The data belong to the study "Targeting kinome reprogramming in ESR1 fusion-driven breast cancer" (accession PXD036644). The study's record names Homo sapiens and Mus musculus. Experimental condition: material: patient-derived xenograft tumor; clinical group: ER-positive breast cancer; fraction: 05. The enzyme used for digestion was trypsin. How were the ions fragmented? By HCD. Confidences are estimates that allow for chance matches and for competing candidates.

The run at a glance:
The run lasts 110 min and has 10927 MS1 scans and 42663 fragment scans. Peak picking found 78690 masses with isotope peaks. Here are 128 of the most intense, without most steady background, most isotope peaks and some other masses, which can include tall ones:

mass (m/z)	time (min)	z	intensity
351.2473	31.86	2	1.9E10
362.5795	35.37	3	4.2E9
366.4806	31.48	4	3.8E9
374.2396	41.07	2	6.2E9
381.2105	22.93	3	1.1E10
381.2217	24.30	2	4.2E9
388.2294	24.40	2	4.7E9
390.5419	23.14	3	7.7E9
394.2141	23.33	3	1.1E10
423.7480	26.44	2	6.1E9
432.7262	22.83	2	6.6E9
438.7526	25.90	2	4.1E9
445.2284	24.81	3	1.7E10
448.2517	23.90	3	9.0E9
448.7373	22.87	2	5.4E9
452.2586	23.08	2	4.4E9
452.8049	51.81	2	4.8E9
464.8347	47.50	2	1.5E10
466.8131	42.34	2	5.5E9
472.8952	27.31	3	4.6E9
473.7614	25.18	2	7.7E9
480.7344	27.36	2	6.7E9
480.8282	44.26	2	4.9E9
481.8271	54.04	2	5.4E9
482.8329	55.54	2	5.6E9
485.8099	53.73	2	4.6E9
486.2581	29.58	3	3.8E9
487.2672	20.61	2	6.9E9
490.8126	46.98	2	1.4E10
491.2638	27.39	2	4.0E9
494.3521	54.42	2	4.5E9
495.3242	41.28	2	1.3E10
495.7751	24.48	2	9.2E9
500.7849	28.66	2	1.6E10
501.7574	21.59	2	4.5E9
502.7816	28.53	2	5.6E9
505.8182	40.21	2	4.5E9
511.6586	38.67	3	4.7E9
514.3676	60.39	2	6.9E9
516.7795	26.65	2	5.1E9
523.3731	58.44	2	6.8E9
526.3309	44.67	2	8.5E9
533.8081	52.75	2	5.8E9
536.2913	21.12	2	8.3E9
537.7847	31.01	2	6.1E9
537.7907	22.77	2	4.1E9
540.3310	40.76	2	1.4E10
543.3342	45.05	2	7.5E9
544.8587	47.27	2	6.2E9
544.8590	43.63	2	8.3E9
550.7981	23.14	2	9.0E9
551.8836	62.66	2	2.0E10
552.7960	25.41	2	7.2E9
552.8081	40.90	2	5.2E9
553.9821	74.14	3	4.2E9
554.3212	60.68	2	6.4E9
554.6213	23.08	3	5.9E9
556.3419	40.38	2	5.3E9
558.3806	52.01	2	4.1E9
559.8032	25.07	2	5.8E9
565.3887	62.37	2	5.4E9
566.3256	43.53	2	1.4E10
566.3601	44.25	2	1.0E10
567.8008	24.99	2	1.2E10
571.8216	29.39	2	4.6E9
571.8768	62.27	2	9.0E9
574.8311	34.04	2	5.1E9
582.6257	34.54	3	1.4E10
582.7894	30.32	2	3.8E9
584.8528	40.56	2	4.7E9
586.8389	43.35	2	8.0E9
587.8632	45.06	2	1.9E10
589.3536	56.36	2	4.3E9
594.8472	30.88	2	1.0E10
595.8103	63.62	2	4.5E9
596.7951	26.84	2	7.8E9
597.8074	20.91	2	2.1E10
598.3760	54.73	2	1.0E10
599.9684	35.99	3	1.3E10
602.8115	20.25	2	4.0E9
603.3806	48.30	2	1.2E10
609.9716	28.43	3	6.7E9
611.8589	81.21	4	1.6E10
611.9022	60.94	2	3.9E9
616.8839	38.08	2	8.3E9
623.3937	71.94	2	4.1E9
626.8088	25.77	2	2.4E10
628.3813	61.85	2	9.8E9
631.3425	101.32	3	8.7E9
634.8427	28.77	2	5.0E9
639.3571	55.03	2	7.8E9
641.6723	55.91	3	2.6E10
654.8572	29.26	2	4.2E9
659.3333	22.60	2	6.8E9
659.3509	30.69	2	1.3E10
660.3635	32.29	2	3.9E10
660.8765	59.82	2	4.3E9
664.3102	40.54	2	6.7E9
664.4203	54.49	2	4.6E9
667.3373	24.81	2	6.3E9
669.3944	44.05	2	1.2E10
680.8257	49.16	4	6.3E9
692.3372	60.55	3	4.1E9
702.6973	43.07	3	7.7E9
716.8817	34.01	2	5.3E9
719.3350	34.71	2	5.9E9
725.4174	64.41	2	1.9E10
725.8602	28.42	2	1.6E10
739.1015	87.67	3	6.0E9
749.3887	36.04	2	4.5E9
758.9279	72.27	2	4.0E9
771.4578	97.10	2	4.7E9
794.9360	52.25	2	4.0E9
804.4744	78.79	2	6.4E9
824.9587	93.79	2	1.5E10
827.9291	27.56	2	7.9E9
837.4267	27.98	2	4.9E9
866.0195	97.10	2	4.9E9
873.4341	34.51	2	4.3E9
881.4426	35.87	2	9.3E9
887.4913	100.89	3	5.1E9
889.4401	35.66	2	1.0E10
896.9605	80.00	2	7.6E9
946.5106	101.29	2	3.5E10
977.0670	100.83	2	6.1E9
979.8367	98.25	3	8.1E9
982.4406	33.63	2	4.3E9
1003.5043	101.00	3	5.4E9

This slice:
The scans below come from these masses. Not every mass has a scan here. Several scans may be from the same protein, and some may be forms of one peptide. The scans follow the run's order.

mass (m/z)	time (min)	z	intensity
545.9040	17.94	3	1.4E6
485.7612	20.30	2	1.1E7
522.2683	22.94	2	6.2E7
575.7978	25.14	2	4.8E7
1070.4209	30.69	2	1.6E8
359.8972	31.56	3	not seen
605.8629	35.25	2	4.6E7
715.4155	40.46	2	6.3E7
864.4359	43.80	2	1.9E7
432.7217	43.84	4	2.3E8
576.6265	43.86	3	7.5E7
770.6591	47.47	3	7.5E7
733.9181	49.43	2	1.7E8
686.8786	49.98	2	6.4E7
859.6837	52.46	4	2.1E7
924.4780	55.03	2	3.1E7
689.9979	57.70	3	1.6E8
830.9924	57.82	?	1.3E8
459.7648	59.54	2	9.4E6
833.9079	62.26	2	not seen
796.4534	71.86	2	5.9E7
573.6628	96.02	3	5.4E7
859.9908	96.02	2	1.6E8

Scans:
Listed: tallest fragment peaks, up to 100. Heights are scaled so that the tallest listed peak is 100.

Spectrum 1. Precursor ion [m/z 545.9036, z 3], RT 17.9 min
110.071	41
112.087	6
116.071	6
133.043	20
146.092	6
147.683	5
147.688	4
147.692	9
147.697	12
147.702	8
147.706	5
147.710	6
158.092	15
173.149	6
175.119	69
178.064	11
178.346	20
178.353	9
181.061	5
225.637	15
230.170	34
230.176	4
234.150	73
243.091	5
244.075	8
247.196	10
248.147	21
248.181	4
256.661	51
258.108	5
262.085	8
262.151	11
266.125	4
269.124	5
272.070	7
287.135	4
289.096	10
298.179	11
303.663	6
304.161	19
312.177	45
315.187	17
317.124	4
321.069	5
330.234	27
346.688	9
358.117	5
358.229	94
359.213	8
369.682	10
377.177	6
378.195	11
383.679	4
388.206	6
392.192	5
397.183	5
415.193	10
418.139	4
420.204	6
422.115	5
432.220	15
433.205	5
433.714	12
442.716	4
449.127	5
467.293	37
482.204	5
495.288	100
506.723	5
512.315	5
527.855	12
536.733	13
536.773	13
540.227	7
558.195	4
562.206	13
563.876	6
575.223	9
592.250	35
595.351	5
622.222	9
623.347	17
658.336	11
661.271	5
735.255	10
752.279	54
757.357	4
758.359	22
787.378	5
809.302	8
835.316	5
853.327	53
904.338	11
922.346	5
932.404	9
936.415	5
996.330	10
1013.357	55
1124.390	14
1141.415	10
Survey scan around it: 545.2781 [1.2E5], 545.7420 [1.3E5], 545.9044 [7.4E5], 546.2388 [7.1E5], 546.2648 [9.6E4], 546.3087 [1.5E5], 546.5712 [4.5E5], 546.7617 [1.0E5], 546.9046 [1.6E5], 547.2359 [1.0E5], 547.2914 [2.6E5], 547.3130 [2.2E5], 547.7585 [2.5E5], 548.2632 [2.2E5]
Ranking:
  [+229.1629]-QHQC[+57.0215]TC[+57.0215]C[+57.0215]QER [secure]
Fragment ions: {"175.12": "y1", "304.16": "y2", "432.22": "y3", "592.25": "y4", "752.28": "y5", "853.33": "y6", "1013.36": "y7", "1141.42": "y8", "358.23": "b1", "495.29": "b2", "248.15": "b2(2+)", "623.35": "b3", "312.18": "b3(2+)", "392.19": "b4(2+)", "442.72": "b5(2+)", "158.09": "y1-17", "287.14": "y2-17", "415.19": "y3-17", "575.22": "y4-17", "735.26": "y5-17", "835.32": "y6-18", "996.33": "y7-17", "1124.39": "y8-17", "562.21": "y8-18(2+)", "303.66": "b3-17(2+)", "383.68": "b4-17(2+)", "433.71": "b5-18(2+)", "330.23": "a1", "467.29": "a2", "595.35": "a3", "540.23": "prec-17(3+)", "244.08": "int(C[+57.0215]T-18)", "258.11": "int(QE)", "262.09": "int(C[+57.0215]T)", "266.13": "int(HQ)", "289.10": "int(QC[+57.0215])", "321.07": "int(C[+57.0215]C[+57.0215])", "418.14": "int(C[+57.0215]QE)", "422.12": "int(C[+57.0215]TC[+57.0215])", "449.13": "int(C[+57.0215]C[+57.0215]Q)", "110.07": "imm. H", "112.09": "imm. R-17", "133.04": "imm. C(cam)", "230.17": "whole tag"}

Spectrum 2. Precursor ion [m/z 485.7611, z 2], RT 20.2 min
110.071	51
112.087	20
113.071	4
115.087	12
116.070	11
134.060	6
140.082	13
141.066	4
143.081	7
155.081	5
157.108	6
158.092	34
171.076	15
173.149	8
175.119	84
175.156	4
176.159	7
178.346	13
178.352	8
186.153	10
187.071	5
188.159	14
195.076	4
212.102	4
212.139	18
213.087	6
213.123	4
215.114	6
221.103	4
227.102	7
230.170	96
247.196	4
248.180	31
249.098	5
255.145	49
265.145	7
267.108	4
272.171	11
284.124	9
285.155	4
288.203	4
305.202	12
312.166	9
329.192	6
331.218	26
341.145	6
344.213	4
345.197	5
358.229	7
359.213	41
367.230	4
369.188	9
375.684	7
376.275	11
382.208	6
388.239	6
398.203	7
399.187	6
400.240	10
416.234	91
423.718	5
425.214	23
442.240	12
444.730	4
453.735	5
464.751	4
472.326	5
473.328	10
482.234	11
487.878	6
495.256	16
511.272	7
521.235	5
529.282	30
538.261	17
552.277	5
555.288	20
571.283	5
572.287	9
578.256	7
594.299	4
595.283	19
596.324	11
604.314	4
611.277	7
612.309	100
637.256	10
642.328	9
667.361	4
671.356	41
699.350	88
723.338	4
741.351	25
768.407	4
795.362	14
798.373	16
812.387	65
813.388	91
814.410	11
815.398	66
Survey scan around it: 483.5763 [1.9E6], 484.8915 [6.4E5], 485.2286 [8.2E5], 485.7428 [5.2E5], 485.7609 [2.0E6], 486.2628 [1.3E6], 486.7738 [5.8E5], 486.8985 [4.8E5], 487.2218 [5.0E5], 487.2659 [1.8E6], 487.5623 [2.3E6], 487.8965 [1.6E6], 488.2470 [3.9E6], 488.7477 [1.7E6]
Ranking:
  [+229.1629]-EAPDGPR [outside chance]
  [+229.1629]-EGPEGPR [outside chance]
  [+229.1629]-EGEPGPR [outside chance]
Fragment ions (first sequence): {"175.12": "y1", "272.17": "y2", "329.19": "y3", "612.31": "y6", "359.21": "b1", "642.33": "b4", "699.35": "b5", "157.11": "y1-18", "158.09": "y1-17", "255.15": "y2-17", "312.17": "y3-17", "594.30": "y6-18", "595.28": "y6-17", "331.22": "a1", "671.36": "a5", "284.12": "int(APD)", "341.15": "int(APDG)", "112.09": "imm. R-17", "230.17": "whole tag"}

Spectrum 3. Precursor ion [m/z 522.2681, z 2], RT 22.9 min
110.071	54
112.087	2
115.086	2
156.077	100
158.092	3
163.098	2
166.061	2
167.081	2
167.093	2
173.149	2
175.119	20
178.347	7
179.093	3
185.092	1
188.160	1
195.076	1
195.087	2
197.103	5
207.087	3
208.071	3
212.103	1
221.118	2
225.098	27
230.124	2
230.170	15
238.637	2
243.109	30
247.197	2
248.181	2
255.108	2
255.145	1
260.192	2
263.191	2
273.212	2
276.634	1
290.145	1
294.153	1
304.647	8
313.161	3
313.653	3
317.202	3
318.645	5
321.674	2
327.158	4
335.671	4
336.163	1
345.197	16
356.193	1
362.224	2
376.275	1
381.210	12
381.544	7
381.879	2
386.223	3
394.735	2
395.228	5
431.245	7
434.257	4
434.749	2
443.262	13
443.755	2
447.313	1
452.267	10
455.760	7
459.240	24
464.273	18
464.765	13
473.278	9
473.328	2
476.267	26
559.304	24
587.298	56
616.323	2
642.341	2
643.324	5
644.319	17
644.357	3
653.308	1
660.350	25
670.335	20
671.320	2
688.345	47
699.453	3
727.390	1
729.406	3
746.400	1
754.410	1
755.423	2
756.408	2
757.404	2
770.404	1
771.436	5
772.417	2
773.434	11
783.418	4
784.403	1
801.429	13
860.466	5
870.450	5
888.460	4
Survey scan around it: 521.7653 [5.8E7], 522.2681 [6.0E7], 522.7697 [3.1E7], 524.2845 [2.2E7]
Ranking:
  [+229.1629]-DNQTLSH [secure]
Fragment ions: {"156.08": "y1", "243.11": "y2", "356.19": "y3", "345.20": "b1", "459.24": "b2", "587.30": "b3", "688.35": "b4", "801.43": "b5", "888.46": "b6", "225.10": "y2-18", "670.34": "b4-18", "671.32": "b4-17", "783.42": "b5-18", "784.40": "b5-17", "870.45": "b6-18", "317.20": "a1", "431.25": "a2", "559.30": "a3", "660.35": "a4", "773.43": "a5", "860.47": "a6", "110.07": "imm. H", "230.17": "whole tag"}

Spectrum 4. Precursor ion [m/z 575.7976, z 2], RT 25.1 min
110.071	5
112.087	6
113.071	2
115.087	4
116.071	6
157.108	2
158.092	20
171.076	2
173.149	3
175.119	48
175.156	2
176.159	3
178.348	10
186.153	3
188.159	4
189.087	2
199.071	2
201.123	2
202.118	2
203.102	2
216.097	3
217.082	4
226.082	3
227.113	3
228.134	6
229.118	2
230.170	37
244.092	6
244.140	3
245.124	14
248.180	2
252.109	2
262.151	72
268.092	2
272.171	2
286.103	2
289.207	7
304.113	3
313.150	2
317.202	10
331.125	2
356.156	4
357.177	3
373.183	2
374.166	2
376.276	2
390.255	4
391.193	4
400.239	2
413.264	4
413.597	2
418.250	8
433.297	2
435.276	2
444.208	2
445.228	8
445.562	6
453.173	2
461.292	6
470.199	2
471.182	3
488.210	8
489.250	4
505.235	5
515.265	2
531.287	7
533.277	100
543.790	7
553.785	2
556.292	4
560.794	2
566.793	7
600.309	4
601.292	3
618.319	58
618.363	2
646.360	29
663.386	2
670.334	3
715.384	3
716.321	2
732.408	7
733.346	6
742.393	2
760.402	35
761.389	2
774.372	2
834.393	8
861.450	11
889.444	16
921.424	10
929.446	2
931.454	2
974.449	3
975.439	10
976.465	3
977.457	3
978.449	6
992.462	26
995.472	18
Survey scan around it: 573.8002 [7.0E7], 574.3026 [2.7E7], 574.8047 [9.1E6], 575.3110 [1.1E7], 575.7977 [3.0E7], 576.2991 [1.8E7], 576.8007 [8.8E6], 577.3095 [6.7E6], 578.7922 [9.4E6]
Ranking:
  [+229.1629]-STDLNESR [secure]
Fragment ions: {"175.12": "y1", "262.15": "y2", "391.19": "y3", "505.24": "y4", "618.32": "y5", "733.35": "y6", "834.39": "y7", "317.20": "b1", "418.25": "b2", "533.28": "b3", "646.36": "b4", "760.40": "b5", "889.44": "b6", "157.11": "y1-18", "158.09": "y1-17", "244.14": "y2-18", "245.12": "y2-17", "373.18": "y3-18", "374.17": "y3-17", "488.21": "y4-17", "600.31": "y5-18", "601.29": "y5-17", "716.32": "y6-17", "400.24": "b2-18", "515.27": "b3-18", "742.39": "b5-18", "289.21": "a1", "390.26": "a2", "618.36": "a4", "732.41": "a5", "861.45": "a6", "566.79": "prec-18(2+)", "189.09": "int(TD-28)", "199.07": "int(TD-18)", "201.12": "int(DL-28)", "216.10": "int(NE-28)", "217.08": "int(TD)", "226.08": "int(NE-18)", "228.13": "int(LN)", "229.12": "int(DL)", "244.09": "int(NE)", "331.13": "int(NES)", "357.18": "int(LNE)", "444.21": "int(TDLN)", "112.09": "imm. R-17", "230.17": "whole tag"}

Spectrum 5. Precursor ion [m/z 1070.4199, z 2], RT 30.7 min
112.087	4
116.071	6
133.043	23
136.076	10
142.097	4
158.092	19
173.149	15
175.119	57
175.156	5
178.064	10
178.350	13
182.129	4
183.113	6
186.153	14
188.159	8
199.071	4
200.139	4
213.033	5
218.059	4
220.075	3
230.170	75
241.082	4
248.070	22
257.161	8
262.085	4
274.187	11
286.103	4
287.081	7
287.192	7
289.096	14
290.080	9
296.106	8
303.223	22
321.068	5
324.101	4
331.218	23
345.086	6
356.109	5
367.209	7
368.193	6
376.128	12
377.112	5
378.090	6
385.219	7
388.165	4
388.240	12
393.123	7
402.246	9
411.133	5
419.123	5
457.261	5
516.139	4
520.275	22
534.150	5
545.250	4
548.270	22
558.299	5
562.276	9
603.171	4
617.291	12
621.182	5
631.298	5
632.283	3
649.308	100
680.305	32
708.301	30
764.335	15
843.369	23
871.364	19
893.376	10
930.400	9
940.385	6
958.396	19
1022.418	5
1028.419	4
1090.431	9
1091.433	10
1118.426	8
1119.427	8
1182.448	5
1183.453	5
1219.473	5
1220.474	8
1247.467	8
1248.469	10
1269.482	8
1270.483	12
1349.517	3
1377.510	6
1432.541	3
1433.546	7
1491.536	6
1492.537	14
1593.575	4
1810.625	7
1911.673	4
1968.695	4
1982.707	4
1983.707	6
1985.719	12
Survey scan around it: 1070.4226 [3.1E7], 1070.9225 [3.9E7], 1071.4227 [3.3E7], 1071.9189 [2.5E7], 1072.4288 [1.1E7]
Ranking:
  [+229.1629]-TGC[+57.0215]C[+57.0215]YSC[+57.0215]EEDSC[+57.0215]QVR [secure]
Fragment ions: {"175.12": "y1", "274.19": "y2", "402.25": "y3", "562.28": "y4", "649.31": "y5", "764.34": "y6", "893.38": "y7", "1022.42": "y8", "1182.45": "y9", "1269.48": "y10", "1432.54": "y11", "331.22": "b1", "388.24": "b2", "548.27": "b3", "708.30": "b4", "871.36": "b5", "958.40": "b6", "1118.43": "b7", "1247.47": "b8", "1491.54": "b10", "158.09": "y1-17", "257.16": "y2-17", "385.22": "y3-17", "545.25": "y4-17", "631.30": "y5-18", "632.28": "y5-17", "940.39": "b6-18", "303.22": "a1", "520.28": "a3", "680.31": "a4", "843.37": "a5", "930.40": "a6", "1090.43": "a7", "1219.47": "a8", "218.06": "int(GC[+57.0215])", "220.08": "int(SC[+57.0215]-28)", "248.07": "int(SC[+57.0215])", "262.09": "int(C[+57.0215]E-28)", "289.10": "int(C[+57.0215]Q)", "290.08": "int(C[+57.0215]E)", "296.11": "int(C[+57.0215]Y-28)", "321.07": "int(C[+57.0215]C[+57.0215])", "324.10": "int(C[+57.0215]Y)", "376.13": "int(SC[+57.0215]Q)", "377.11": "int(SC[+57.0215]E)", "378.09": "int(GC[+57.0215]C[+57.0215])", "388.17": "int(C[+57.0215]QV)", "393.12": "int(C[+57.0215]YS-18)", "411.13": "int(C[+57.0215]YS)", "419.12": "int(C[+57.0215]EE)", "534.15": "int(C[+57.0215]EED)", "112.09": "imm. R-17", "133.04": "imm. C(cam)", "136.08": "imm. Y", "230.17": "whole tag", "1091.43": "a7 M+1", "1119.43": "b7 M+1", "1183.45": "y9 M+1", "1220.47": "a8 M+1", "1248.47": "b8 M+1", "1270.48": "y10 M+1"}

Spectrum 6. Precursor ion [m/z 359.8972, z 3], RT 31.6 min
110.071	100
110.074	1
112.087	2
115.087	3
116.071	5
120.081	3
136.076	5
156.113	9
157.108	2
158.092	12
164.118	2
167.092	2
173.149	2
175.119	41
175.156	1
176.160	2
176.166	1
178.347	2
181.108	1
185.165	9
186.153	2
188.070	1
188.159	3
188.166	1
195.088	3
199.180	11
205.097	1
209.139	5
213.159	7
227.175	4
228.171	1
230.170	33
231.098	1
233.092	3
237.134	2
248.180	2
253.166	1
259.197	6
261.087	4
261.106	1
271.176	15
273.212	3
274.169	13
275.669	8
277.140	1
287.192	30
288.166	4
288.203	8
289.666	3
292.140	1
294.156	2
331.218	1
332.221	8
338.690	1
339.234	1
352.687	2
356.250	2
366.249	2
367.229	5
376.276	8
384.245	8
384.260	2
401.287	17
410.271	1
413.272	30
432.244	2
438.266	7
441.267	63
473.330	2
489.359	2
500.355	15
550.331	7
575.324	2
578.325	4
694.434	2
Ranking:
  [+229.1629]-GPGHVLLR [probable]
Fragment ions: {"175.12": "y1", "288.20": "y2", "401.29": "y3", "500.36": "y4", "694.43": "y6", "287.19": "b1", "384.25": "b2", "441.27": "b3", "578.33": "b4", "289.67": "b4(2+)", "157.11": "y1-18", "158.09": "y1-17", "271.18": "y2-17", "384.26": "y3-17", "259.20": "a1", "356.25": "a2", "413.27": "a3", "550.33": "a4", "167.09": "int(GH-28)", "185.17": "int(VL-28)", "195.09": "int(GH)", "199.18": "int(LL-28)", "209.14": "int(HV-28)", "213.16": "int(VL)", "227.18": "int(LL)", "237.13": "int(HV)", "292.14": "int(PGH)", "294.16": "int(GHV)", "110.07": "imm. H", "112.09": "imm. R-17", "230.17": "whole tag"}

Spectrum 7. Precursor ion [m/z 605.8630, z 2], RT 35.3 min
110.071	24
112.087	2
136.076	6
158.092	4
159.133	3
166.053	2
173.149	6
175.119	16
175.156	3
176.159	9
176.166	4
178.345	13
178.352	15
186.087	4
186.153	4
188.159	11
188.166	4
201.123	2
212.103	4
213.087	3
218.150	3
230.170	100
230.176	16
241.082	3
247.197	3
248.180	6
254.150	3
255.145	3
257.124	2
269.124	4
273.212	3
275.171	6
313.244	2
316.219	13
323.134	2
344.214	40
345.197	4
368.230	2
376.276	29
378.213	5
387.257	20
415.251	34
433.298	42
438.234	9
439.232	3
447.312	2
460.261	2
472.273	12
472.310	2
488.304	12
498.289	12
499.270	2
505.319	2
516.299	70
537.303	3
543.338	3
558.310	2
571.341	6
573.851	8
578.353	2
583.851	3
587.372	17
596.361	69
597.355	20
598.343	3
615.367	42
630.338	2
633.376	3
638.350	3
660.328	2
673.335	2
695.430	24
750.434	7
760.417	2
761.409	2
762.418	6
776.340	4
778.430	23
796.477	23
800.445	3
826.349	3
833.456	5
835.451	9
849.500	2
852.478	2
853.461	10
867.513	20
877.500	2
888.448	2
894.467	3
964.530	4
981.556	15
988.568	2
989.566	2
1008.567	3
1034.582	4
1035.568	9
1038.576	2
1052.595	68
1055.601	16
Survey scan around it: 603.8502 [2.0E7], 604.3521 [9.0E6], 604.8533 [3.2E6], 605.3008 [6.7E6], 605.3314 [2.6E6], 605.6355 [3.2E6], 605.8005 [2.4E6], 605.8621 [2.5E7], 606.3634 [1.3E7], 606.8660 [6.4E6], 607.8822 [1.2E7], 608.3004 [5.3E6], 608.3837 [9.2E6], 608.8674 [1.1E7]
Ranking:
  [+229.1629]-NATVYGK[+229.1629] [secure]
Fragment ions: {"376.28": "y1", "433.30": "y2", "596.36": "y3", "695.43": "y4", "796.48": "y5", "867.51": "y6", "344.21": "b1", "415.25": "b2", "516.30": "b3", "615.37": "b4", "778.43": "b5", "835.45": "b6", "578.35": "y3-18", "849.50": "y6-18", "498.29": "b3-18", "499.27": "b3-17", "598.34": "b4-17", "760.42": "b5-18", "761.41": "b5-17", "316.22": "a1", "387.26": "a2", "488.30": "a3", "587.37": "a4", "750.43": "a5", "597.36": "prec-17(2+)", "201.12": "int(TV)", "136.08": "imm. Y", "230.17": "whole tag"}

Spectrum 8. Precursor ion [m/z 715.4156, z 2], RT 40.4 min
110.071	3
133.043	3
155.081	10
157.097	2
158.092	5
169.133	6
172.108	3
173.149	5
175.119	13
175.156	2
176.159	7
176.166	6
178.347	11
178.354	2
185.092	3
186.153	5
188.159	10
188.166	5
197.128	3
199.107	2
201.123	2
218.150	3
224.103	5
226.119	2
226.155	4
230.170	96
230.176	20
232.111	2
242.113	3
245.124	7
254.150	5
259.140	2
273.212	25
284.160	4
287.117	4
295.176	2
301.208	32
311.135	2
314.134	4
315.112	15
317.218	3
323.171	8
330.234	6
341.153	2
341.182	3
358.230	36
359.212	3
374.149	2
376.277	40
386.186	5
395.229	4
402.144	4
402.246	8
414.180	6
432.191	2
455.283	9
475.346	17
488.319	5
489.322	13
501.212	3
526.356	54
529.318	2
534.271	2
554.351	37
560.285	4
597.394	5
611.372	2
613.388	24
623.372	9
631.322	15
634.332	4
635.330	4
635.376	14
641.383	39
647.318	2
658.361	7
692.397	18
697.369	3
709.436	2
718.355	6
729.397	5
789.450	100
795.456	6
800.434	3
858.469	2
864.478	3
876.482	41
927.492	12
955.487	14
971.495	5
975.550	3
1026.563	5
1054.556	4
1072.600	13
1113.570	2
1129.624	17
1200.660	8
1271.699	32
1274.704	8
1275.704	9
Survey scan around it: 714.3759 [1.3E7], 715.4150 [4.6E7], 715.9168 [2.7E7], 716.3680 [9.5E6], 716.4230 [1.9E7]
Ranking:
  [+229.1629]-AGPVSPGC[+57.0215]VK[+229.1629] [secure]
Fragment ions: {"376.28": "y1", "475.35": "y2", "635.38": "y3", "692.40": "y4", "789.45": "y5", "395.23": "y5(2+)", "876.48": "y6", "975.55": "y7", "1072.60": "y8", "1129.62": "y9", "301.21": "b1", "358.23": "b2", "455.28": "b3", "554.35": "b4", "641.38": "b5", "795.46": "b7", "955.49": "b8", "1054.56": "b9", "858.47": "y6-18", "623.37": "b5-18", "273.21": "a1", "330.23": "a2", "526.36": "a4", "613.39": "a5", "927.49": "a8", "1026.56": "a9", "155.08": "int(GP)", "157.10": "int(SP-28)", "169.13": "int(PV-28)", "185.09": "int(SP)", "197.13": "int(PV)", "224.10": "int(SPG-18)", "242.11": "int(SPG)", "254.15": "int(GPV)", "284.16": "int(PVS)", "315.11": "int(PGC[+57.0215])", "341.18": "int(GPVS)", "402.14": "int(SPGC[+57.0215])", "414.18": "int(PGC[+57.0215]V)", "133.04": "imm. C(cam)", "230.17": "whole tag"}

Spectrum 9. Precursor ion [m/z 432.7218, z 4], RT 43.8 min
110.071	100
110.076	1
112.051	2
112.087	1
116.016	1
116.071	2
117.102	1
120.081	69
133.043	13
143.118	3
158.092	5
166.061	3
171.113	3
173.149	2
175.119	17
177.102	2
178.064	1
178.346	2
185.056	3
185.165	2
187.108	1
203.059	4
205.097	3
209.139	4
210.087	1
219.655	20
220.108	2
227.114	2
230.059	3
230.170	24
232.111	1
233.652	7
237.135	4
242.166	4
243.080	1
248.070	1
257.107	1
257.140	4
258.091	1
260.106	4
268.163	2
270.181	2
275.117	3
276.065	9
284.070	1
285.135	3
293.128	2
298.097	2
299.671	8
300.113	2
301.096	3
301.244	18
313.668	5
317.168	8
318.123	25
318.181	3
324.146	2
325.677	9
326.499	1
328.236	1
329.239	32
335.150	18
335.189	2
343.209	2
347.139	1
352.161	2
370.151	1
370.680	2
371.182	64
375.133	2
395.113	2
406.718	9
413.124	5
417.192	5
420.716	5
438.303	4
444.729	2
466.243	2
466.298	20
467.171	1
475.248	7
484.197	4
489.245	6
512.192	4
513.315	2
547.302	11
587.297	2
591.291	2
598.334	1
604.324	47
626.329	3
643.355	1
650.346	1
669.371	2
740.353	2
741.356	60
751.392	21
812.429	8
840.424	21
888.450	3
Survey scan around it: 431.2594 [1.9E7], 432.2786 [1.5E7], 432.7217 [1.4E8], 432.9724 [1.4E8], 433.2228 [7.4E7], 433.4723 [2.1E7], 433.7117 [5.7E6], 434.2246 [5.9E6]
Ranking:
  [+229.1629]-VHC[+57.0215]DVHFGLVC[+57.0215]R [secure]
Fragment ions: {"175.12": "y1", "335.15": "y2", "547.30": "y4", "604.32": "y5", "751.39": "y6", "888.45": "y7", "444.73": "y7(2+)", "329.24": "b1", "466.30": "b2", "233.65": "b2(2+)", "626.33": "b3", "313.67": "b3(2+)", "741.36": "b4", "371.18": "b4(2+)", "840.42": "b5", "420.72": "b5(2+)", "489.25": "b6(2+)", "326.50": "b6(3+)", "591.29": "b8(2+)", "158.09": "y1-17", "318.12": "y2-17", "417.19": "y3-17", "587.30": "y5-17", "301.24": "a1", "438.30": "a2", "598.33": "a3", "812.43": "a5", "143.12": "int(GL-28)", "171.11": "int(GL)", "177.10": "int(FG-28)", "205.10": "int(FG)", "209.14": "int(VH-28)", "232.11": "int(VC[+57.0215]-28)", "237.14": "int(VH)", "248.07": "int(C[+57.0215]D-28)", "257.14": "int(HF-28)", "260.11": "int(VC[+57.0215])", "270.18": "int(GLV)", "276.07": "int(C[+57.0215]D)", "285.14": "int(HF)", "298.10": "int(HC[+57.0215])", "318.18": "int(FGL)", "352.16": "int(DVH)", "375.13": "int(C[+57.0215]DV)", "413.12": "int(HC[+57.0215]D)", "512.19": "int(HC[+57.0215]DV)", "110.07": "imm. H", "112.09": "imm. R-17", "120.08": "imm. F", "133.04": "imm. C(cam)", "230.17": "whole tag"}

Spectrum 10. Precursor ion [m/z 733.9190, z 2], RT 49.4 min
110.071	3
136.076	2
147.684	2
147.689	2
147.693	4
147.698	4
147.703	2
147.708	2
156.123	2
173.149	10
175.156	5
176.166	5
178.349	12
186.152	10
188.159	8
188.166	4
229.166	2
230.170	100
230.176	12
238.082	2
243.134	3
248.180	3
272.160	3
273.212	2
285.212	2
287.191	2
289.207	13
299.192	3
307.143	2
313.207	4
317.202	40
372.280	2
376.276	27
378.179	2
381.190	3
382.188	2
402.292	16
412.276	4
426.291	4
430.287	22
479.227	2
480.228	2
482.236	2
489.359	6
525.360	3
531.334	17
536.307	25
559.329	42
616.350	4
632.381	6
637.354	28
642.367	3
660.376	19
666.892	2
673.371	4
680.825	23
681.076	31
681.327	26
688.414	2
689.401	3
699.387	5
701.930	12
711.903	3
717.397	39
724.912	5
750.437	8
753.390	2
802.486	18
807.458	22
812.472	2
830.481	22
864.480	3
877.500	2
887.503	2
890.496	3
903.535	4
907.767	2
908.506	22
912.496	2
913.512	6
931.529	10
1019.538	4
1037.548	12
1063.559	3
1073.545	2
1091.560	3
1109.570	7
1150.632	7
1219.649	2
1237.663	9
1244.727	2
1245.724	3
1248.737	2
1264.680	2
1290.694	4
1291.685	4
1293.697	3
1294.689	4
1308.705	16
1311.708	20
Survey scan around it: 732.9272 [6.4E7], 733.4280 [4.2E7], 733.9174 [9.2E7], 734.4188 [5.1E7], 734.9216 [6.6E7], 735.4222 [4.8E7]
Ranking:
  [+229.1629]-SLETGLTC[+57.0215]K[+229.1629] [secure]
Fragment ions: {"376.28": "y1", "536.31": "y2", "637.35": "y3", "750.44": "y4", "807.46": "y5", "908.51": "y6", "1037.55": "y7", "1150.63": "y8", "317.20": "b1", "430.29": "b2", "559.33": "b3", "660.38": "b4", "717.40": "b5", "830.48": "b6", "931.53": "b7", "1091.56": "b8", "890.50": "y6-18", "1019.54": "y7-18", "412.28": "b2-18", "642.37": "b4-18", "699.39": "b5-18", "812.47": "b6-18", "913.51": "b7-18", "1073.55": "b8-18", "289.21": "a1", "402.29": "a2", "531.33": "a3", "632.38": "a4", "689.40": "a5", "802.49": "a6", "903.54": "a7", "1063.56": "a8", "724.91": "prec-18(2+)", "243.13": "int(LE)", "272.16": "int(TGL)", "230.17": "whole tag"}

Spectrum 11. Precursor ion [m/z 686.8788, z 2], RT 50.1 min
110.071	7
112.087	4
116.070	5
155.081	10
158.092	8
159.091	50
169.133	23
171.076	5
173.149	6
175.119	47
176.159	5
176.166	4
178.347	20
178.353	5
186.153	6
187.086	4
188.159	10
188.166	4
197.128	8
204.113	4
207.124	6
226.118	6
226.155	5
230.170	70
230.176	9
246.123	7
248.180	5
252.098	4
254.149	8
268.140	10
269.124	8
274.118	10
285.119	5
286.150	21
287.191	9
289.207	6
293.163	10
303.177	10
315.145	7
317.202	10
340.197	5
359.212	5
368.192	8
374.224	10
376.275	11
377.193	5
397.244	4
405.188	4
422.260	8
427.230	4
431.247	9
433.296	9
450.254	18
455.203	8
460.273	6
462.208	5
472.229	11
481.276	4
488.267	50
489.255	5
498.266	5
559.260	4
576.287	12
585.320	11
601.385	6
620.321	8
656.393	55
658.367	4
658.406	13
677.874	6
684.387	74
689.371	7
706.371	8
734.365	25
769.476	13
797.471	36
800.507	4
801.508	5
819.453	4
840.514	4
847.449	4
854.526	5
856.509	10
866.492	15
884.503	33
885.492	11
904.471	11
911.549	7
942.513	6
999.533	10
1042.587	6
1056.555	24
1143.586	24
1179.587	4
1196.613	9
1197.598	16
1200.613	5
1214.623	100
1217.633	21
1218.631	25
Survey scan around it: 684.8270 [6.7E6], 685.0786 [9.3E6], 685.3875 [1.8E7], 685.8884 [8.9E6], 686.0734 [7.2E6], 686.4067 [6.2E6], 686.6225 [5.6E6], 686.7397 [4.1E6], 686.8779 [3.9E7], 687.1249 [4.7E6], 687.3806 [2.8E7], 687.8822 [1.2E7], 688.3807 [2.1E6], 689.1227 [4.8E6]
Ranking:
  [+229.1629]-SGGGPVLSWQR [secure]
Fragment ions: {"175.12": "y1", "303.18": "y2", "489.26": "y3", "576.29": "y4", "689.37": "y5", "885.49": "y7", "942.51": "y8", "999.53": "y9", "1056.56": "y10", "317.20": "b1", "374.22": "b2", "431.25": "b3", "488.27": "b4", "585.32": "b5", "684.39": "b6", "797.47": "b7", "884.50": "b8", "158.09": "y1-17", "286.15": "y2-17", "472.23": "y3-17", "559.26": "y4-17", "866.49": "b8-18", "289.21": "a1", "460.27": "a4", "656.39": "a6", "769.48": "a7", "856.51": "a8", "677.87": "prec-18(2+)", "254.15": "int(GPV)", "269.12": "int(GGGP)", "397.24": "int(PVLS)", "112.09": "imm. R-17", "159.09": "imm. W", "230.17": "whole tag"}

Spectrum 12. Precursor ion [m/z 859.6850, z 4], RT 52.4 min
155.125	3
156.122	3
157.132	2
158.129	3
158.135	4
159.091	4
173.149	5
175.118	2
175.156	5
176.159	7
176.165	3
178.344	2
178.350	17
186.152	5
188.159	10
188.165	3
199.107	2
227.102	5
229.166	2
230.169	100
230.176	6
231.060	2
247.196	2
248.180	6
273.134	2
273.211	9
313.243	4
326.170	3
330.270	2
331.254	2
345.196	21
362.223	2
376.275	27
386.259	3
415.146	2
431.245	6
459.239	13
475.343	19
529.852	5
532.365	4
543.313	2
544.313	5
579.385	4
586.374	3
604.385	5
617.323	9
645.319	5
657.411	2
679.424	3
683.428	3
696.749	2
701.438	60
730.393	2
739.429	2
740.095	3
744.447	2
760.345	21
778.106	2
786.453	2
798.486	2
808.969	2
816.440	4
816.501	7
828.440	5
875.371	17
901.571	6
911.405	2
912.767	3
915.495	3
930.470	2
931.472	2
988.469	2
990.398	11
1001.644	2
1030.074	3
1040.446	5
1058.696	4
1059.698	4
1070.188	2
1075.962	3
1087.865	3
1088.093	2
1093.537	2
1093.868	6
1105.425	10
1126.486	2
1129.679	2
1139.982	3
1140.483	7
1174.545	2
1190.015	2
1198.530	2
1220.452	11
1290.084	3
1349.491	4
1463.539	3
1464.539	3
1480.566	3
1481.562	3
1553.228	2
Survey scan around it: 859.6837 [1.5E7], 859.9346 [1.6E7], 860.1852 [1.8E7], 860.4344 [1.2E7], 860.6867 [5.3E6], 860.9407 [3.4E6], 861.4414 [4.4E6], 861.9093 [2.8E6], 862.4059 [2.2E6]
Ranking:
  [+229.1629]-DNWDDDDDENK[+229.1629]EEAEVK[+229.1629]PEVK[+229.1629] [secure]
Fragment ions: {"376.28": "y1", "475.34": "y2", "604.39": "y3", "701.44": "y4", "1058.70": "y5", "529.85": "y5(2+)", "579.39": "y6(2+)", "679.42": "y8(2+)", "739.43": "y13(3+)", "345.20": "b1", "459.24": "b2", "645.32": "b3", "760.35": "b4", "875.37": "b5", "990.40": "b6", "1105.43": "b7", "1220.45": "b8", "1349.49": "b9", "1463.54": "b10", "1139.98": "b15(2+)", "586.37": "y3-18", "683.43": "y4-18", "431.25": "a2", "617.32": "a3", "199.11": "int(PE-28)", "227.10": "int(PE)", "231.06": "int(DD)", "326.17": "int(PEV)", "657.41": "int(AEVK[+229.1629])", "730.39": "int(ENK[+229.1629]E)", "159.09": "imm. W", "230.17": "whole tag", "1059.70": "y5 M+1", "1140.48": "b15(2+) M+1", "1464.54": "b10 M+1"}

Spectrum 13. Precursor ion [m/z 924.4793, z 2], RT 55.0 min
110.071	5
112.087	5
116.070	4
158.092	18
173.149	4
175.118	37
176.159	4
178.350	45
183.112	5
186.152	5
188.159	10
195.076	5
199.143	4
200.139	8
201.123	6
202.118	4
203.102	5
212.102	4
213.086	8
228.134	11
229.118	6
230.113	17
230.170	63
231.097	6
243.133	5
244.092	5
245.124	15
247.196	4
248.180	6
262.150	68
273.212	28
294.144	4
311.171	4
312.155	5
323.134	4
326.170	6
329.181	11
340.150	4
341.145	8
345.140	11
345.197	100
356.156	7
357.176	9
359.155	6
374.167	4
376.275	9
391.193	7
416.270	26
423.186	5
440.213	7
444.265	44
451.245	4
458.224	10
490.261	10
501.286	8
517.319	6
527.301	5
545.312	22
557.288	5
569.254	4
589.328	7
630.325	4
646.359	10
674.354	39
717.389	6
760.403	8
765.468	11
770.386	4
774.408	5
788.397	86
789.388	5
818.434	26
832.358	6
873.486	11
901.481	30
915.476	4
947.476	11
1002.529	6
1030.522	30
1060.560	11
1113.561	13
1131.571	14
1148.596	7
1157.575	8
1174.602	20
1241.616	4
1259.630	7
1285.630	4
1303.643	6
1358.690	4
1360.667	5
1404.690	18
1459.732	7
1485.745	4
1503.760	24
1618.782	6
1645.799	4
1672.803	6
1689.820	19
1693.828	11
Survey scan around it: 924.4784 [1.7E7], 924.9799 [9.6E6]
Ranking:
  [+229.1629]-DVTENLETQVVESR [secure]
Fragment ions: {"175.12": "y1", "262.15": "y2", "391.19": "y3", "490.26": "y4", "589.33": "y5", "717.39": "y6", "818.43": "y7", "947.48": "y8", "1060.56": "y9", "1174.60": "y10", "1303.64": "y11", "1404.69": "y12", "1503.76": "y13", "345.20": "b1", "444.27": "b2", "545.31": "b3", "674.35": "b4", "788.40": "b5", "901.48": "b6", "1030.52": "b7", "1131.57": "b8", "1259.63": "b9", "1358.69": "b10", "158.09": "y1-17", "245.12": "y2-17", "374.17": "y3-17", "1157.58": "y10-17", "1285.63": "y11-18", "1485.75": "y13-18", "527.30": "b3-18", "770.39": "b5-18", "1113.56": "b8-18", "1241.62": "b9-18", "416.27": "a2", "517.32": "a3", "646.36": "a4", "760.40": "a5", "873.49": "a6", "1002.53": "a7", "915.48": "prec-18(2+)", "183.11": "int(VT-18)", "199.14": "int(VV)", "200.14": "int(NL-28)", "201.12": "int(VT)", "202.12": "int(TQ-28)", "203.10": "int(TE-28)", "212.10": "int(TQ-18)", "213.09": "int(TE-18)", "228.13": "int(NL)", "229.12": "int(VE)", "230.11": "int(TQ)", "231.10": "int(TE)", "243.13": "int(LE)", "244.09": "int(EN)", "311.17": "int(TQV-18)", "329.18": "int(TQV)", "341.15": "int(ETQ-18)", "345.14": "int(TEN)", "357.18": "int(ENL)", "359.16": "int(ETQ)", "458.22": "int(TENL)", "112.09": "imm. R-17", "230.17": "whole tag"}

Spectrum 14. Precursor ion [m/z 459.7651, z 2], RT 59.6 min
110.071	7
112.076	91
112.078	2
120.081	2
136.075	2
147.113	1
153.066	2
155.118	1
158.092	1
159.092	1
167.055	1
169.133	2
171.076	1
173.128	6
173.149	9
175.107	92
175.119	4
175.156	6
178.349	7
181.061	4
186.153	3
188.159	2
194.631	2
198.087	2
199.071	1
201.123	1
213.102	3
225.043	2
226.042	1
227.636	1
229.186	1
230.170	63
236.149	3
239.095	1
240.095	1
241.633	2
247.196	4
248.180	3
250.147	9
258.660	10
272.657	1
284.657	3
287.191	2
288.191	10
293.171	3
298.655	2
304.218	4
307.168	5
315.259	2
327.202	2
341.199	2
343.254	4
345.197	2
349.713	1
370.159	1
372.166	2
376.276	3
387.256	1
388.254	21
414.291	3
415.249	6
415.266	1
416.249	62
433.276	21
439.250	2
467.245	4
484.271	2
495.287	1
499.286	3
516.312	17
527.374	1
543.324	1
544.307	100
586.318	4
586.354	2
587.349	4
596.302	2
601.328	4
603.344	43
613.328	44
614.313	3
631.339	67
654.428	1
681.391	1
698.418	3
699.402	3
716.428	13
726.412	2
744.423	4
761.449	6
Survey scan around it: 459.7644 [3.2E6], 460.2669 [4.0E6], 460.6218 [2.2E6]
Ranking: unassigned

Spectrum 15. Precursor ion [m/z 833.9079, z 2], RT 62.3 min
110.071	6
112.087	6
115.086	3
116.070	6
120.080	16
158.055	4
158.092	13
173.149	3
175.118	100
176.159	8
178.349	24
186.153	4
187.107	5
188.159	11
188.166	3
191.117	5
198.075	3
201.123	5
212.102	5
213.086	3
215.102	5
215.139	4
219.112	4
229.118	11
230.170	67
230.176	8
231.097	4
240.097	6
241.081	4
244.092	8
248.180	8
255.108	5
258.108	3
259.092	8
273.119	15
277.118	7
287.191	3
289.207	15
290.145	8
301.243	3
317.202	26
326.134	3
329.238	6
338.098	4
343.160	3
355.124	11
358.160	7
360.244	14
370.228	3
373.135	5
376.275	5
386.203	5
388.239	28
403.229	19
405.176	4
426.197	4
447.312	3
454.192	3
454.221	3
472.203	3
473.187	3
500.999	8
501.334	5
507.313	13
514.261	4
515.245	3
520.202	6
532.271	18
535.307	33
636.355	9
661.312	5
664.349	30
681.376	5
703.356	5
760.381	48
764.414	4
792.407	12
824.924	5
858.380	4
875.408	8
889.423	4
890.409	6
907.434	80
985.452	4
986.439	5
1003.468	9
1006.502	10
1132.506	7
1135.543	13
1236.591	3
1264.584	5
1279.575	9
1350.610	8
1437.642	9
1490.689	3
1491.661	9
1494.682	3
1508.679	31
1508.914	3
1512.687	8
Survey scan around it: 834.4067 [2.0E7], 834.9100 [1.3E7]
Ranking:
  [+229.1629]-SAFEQDVEELDR [secure]
Fragment ions: {"175.12": "y1", "290.15": "y2", "403.23": "y3", "532.27": "y4", "661.31": "y5", "760.38": "y6", "875.41": "y7", "1003.47": "y8", "1132.51": "y9", "1279.58": "y10", "1350.61": "y11", "317.20": "b1", "388.24": "b2", "535.31": "b3", "664.35": "b4", "792.41": "b5", "907.43": "b6", "1006.50": "b7", "1135.54": "b8", "1264.58": "b9", "158.09": "y1-17", "273.12": "y2-17", "386.20": "y3-17", "514.26": "y4-18", "515.25": "y4-17", "858.38": "y7-17", "985.45": "y8-18", "986.44": "y8-17", "370.23": "b2-18", "889.42": "b6-18", "890.41": "b6-17", "289.21": "a1", "360.24": "a2", "507.31": "a3", "636.36": "a4", "764.41": "a5", "1236.59": "a9", "187.11": "int(DV-28)", "191.12": "int(AF-28)", "201.12": "int(VE-28)", "215.10": "int(DV)", "219.11": "int(AF)", "229.12": "int(VE)", "231.10": "int(EE-28)", "240.10": "int(EQ-18)", "241.08": "int(EE-18)", "244.09": "int(QD)", "258.11": "int(EQ)", "259.09": "int(EE)", "277.12": "int(FE)", "343.16": "int(QDV)", "355.12": "int(EQD-18)", "358.16": "int(VEE)", "373.14": "int(EQD)", "405.18": "int(FEQ)", "472.20": "int(EQDV)", "473.19": "int(DVEE)", "520.20": "int(FEQD)", "112.09": "imm. R-17", "120.08": "imm. F", "230.17": "whole tag"}

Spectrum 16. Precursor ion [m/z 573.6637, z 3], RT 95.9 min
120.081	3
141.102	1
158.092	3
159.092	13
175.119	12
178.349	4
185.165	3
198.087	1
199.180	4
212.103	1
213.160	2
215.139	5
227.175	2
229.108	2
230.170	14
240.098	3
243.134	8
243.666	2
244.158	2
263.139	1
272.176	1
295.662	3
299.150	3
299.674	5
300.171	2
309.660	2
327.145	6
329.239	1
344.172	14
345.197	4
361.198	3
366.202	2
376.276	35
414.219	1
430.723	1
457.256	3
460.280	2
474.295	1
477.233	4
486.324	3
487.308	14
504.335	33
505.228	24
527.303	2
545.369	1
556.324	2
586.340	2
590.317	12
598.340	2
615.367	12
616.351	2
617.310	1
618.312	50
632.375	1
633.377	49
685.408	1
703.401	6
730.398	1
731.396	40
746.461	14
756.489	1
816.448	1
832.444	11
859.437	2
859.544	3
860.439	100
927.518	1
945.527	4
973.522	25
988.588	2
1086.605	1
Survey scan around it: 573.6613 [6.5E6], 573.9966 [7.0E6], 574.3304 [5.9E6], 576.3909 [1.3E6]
Ranking:
  [+229.1629]-DC[+57.0215]LLELIEQK[+229.1629] [secure]
Fragment ions: {"376.28": "y1", "504.34": "y2", "633.38": "y3", "746.46": "y4", "859.54": "y5", "988.59": "y6", "345.20": "b1", "505.23": "b2", "618.31": "b3", "731.40": "b4", "860.44": "b5", "973.52": "b6", "1086.61": "b7", "486.32": "y2-18", "487.31": "y2-17", "244.16": "y2-17(2+)", "615.37": "y3-18", "616.35": "y3-17", "477.23": "a2", "590.32": "a3", "703.40": "a4", "832.44": "a5", "945.53": "a6", "199.18": "int(LL-28)", "215.14": "int(LE-28)", "227.18": "int(LL)", "243.13": "int(LE)", "230.17": "whole tag"}

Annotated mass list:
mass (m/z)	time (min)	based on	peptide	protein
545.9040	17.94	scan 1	[+229.1629]-QHQC[+57.0215]TC[+57.0215]C[+57.0215]QER	MUC5B
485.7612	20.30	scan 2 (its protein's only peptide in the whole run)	[+229.1629]-EAPDGPR (only a guess)	Fcgr1, if the peptide is right (rests on one peptide)
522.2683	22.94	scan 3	[+229.1629]-DNQTLSH	USE1
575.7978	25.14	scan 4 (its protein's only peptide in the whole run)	[+229.1629]-STDLNESR	PNPLA6 (rests on one peptide)
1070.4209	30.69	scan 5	[+229.1629]-TGC[+57.0215]C[+57.0215]YSC[+57.0215]EEDSC[+57.0215]QVR	MUC5B
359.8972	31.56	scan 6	[+229.1629]-GPGHVLLR	PARP10
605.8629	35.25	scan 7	[+229.1629]-NATVYGK[+229.1629]	PARP10
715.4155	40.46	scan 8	[+229.1629]-AGPVSPGC[+57.0215]VK[+229.1629]	PARP10
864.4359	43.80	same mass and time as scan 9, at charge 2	[+229.1629]-VHC[+57.0215]DVHFGLVC[+57.0215]R	MUC5B
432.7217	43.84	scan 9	[+229.1629]-VHC[+57.0215]DVHFGLVC[+57.0215]R	MUC5B
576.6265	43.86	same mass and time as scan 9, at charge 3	[+229.1629]-VHC[+57.0215]DVHFGLVC[+57.0215]R	MUC5B
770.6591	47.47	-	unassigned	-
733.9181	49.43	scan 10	[+229.1629]-SLETGLTC[+57.0215]K[+229.1629]	MUC5B
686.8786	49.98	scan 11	[+229.1629]-SGGGPVLSWQR	PARP10
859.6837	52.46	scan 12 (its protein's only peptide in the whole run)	[+229.1629]-DNWDDDDDENK[+229.1629]EEAEVK[+229.1629]PEVK[+229.1629]	Eif3j1 (or a close relative) (rests on one peptide)
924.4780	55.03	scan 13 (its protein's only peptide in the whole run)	[+229.1629]-DVTENLETQVVESR	CREB3L4 (rests on one peptide)
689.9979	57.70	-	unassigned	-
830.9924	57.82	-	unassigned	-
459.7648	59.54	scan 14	unassigned	-
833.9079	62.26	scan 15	[+229.1629]-SAFEQDVEELDR	PARP10
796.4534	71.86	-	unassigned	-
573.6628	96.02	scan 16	[+229.1629]-DC[+57.0215]LLELIEQK[+229.1629]	QNG1
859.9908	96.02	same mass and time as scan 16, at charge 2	[+229.1629]-DC[+57.0215]LLELIEQK[+229.1629]	QNG1

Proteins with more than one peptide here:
- Scans 1, 5, 9 and 10: 4 peptides of Mucin-5B (MUC5B, Q9HC84). These scans cover residues 1566-1577, 1850-1858, 5647-5661 and 5699-5708 of its 5762 residues.
- Scans 6, 7, 8, 11 and 15: 5 peptides of Protein mono-ADP-ribosyltransferase PARP10 (PARP10, Q53GL7). These scans cover residues 37-47, 427-436, 713-724, 910-916 and 967-974 of its 1025 residues.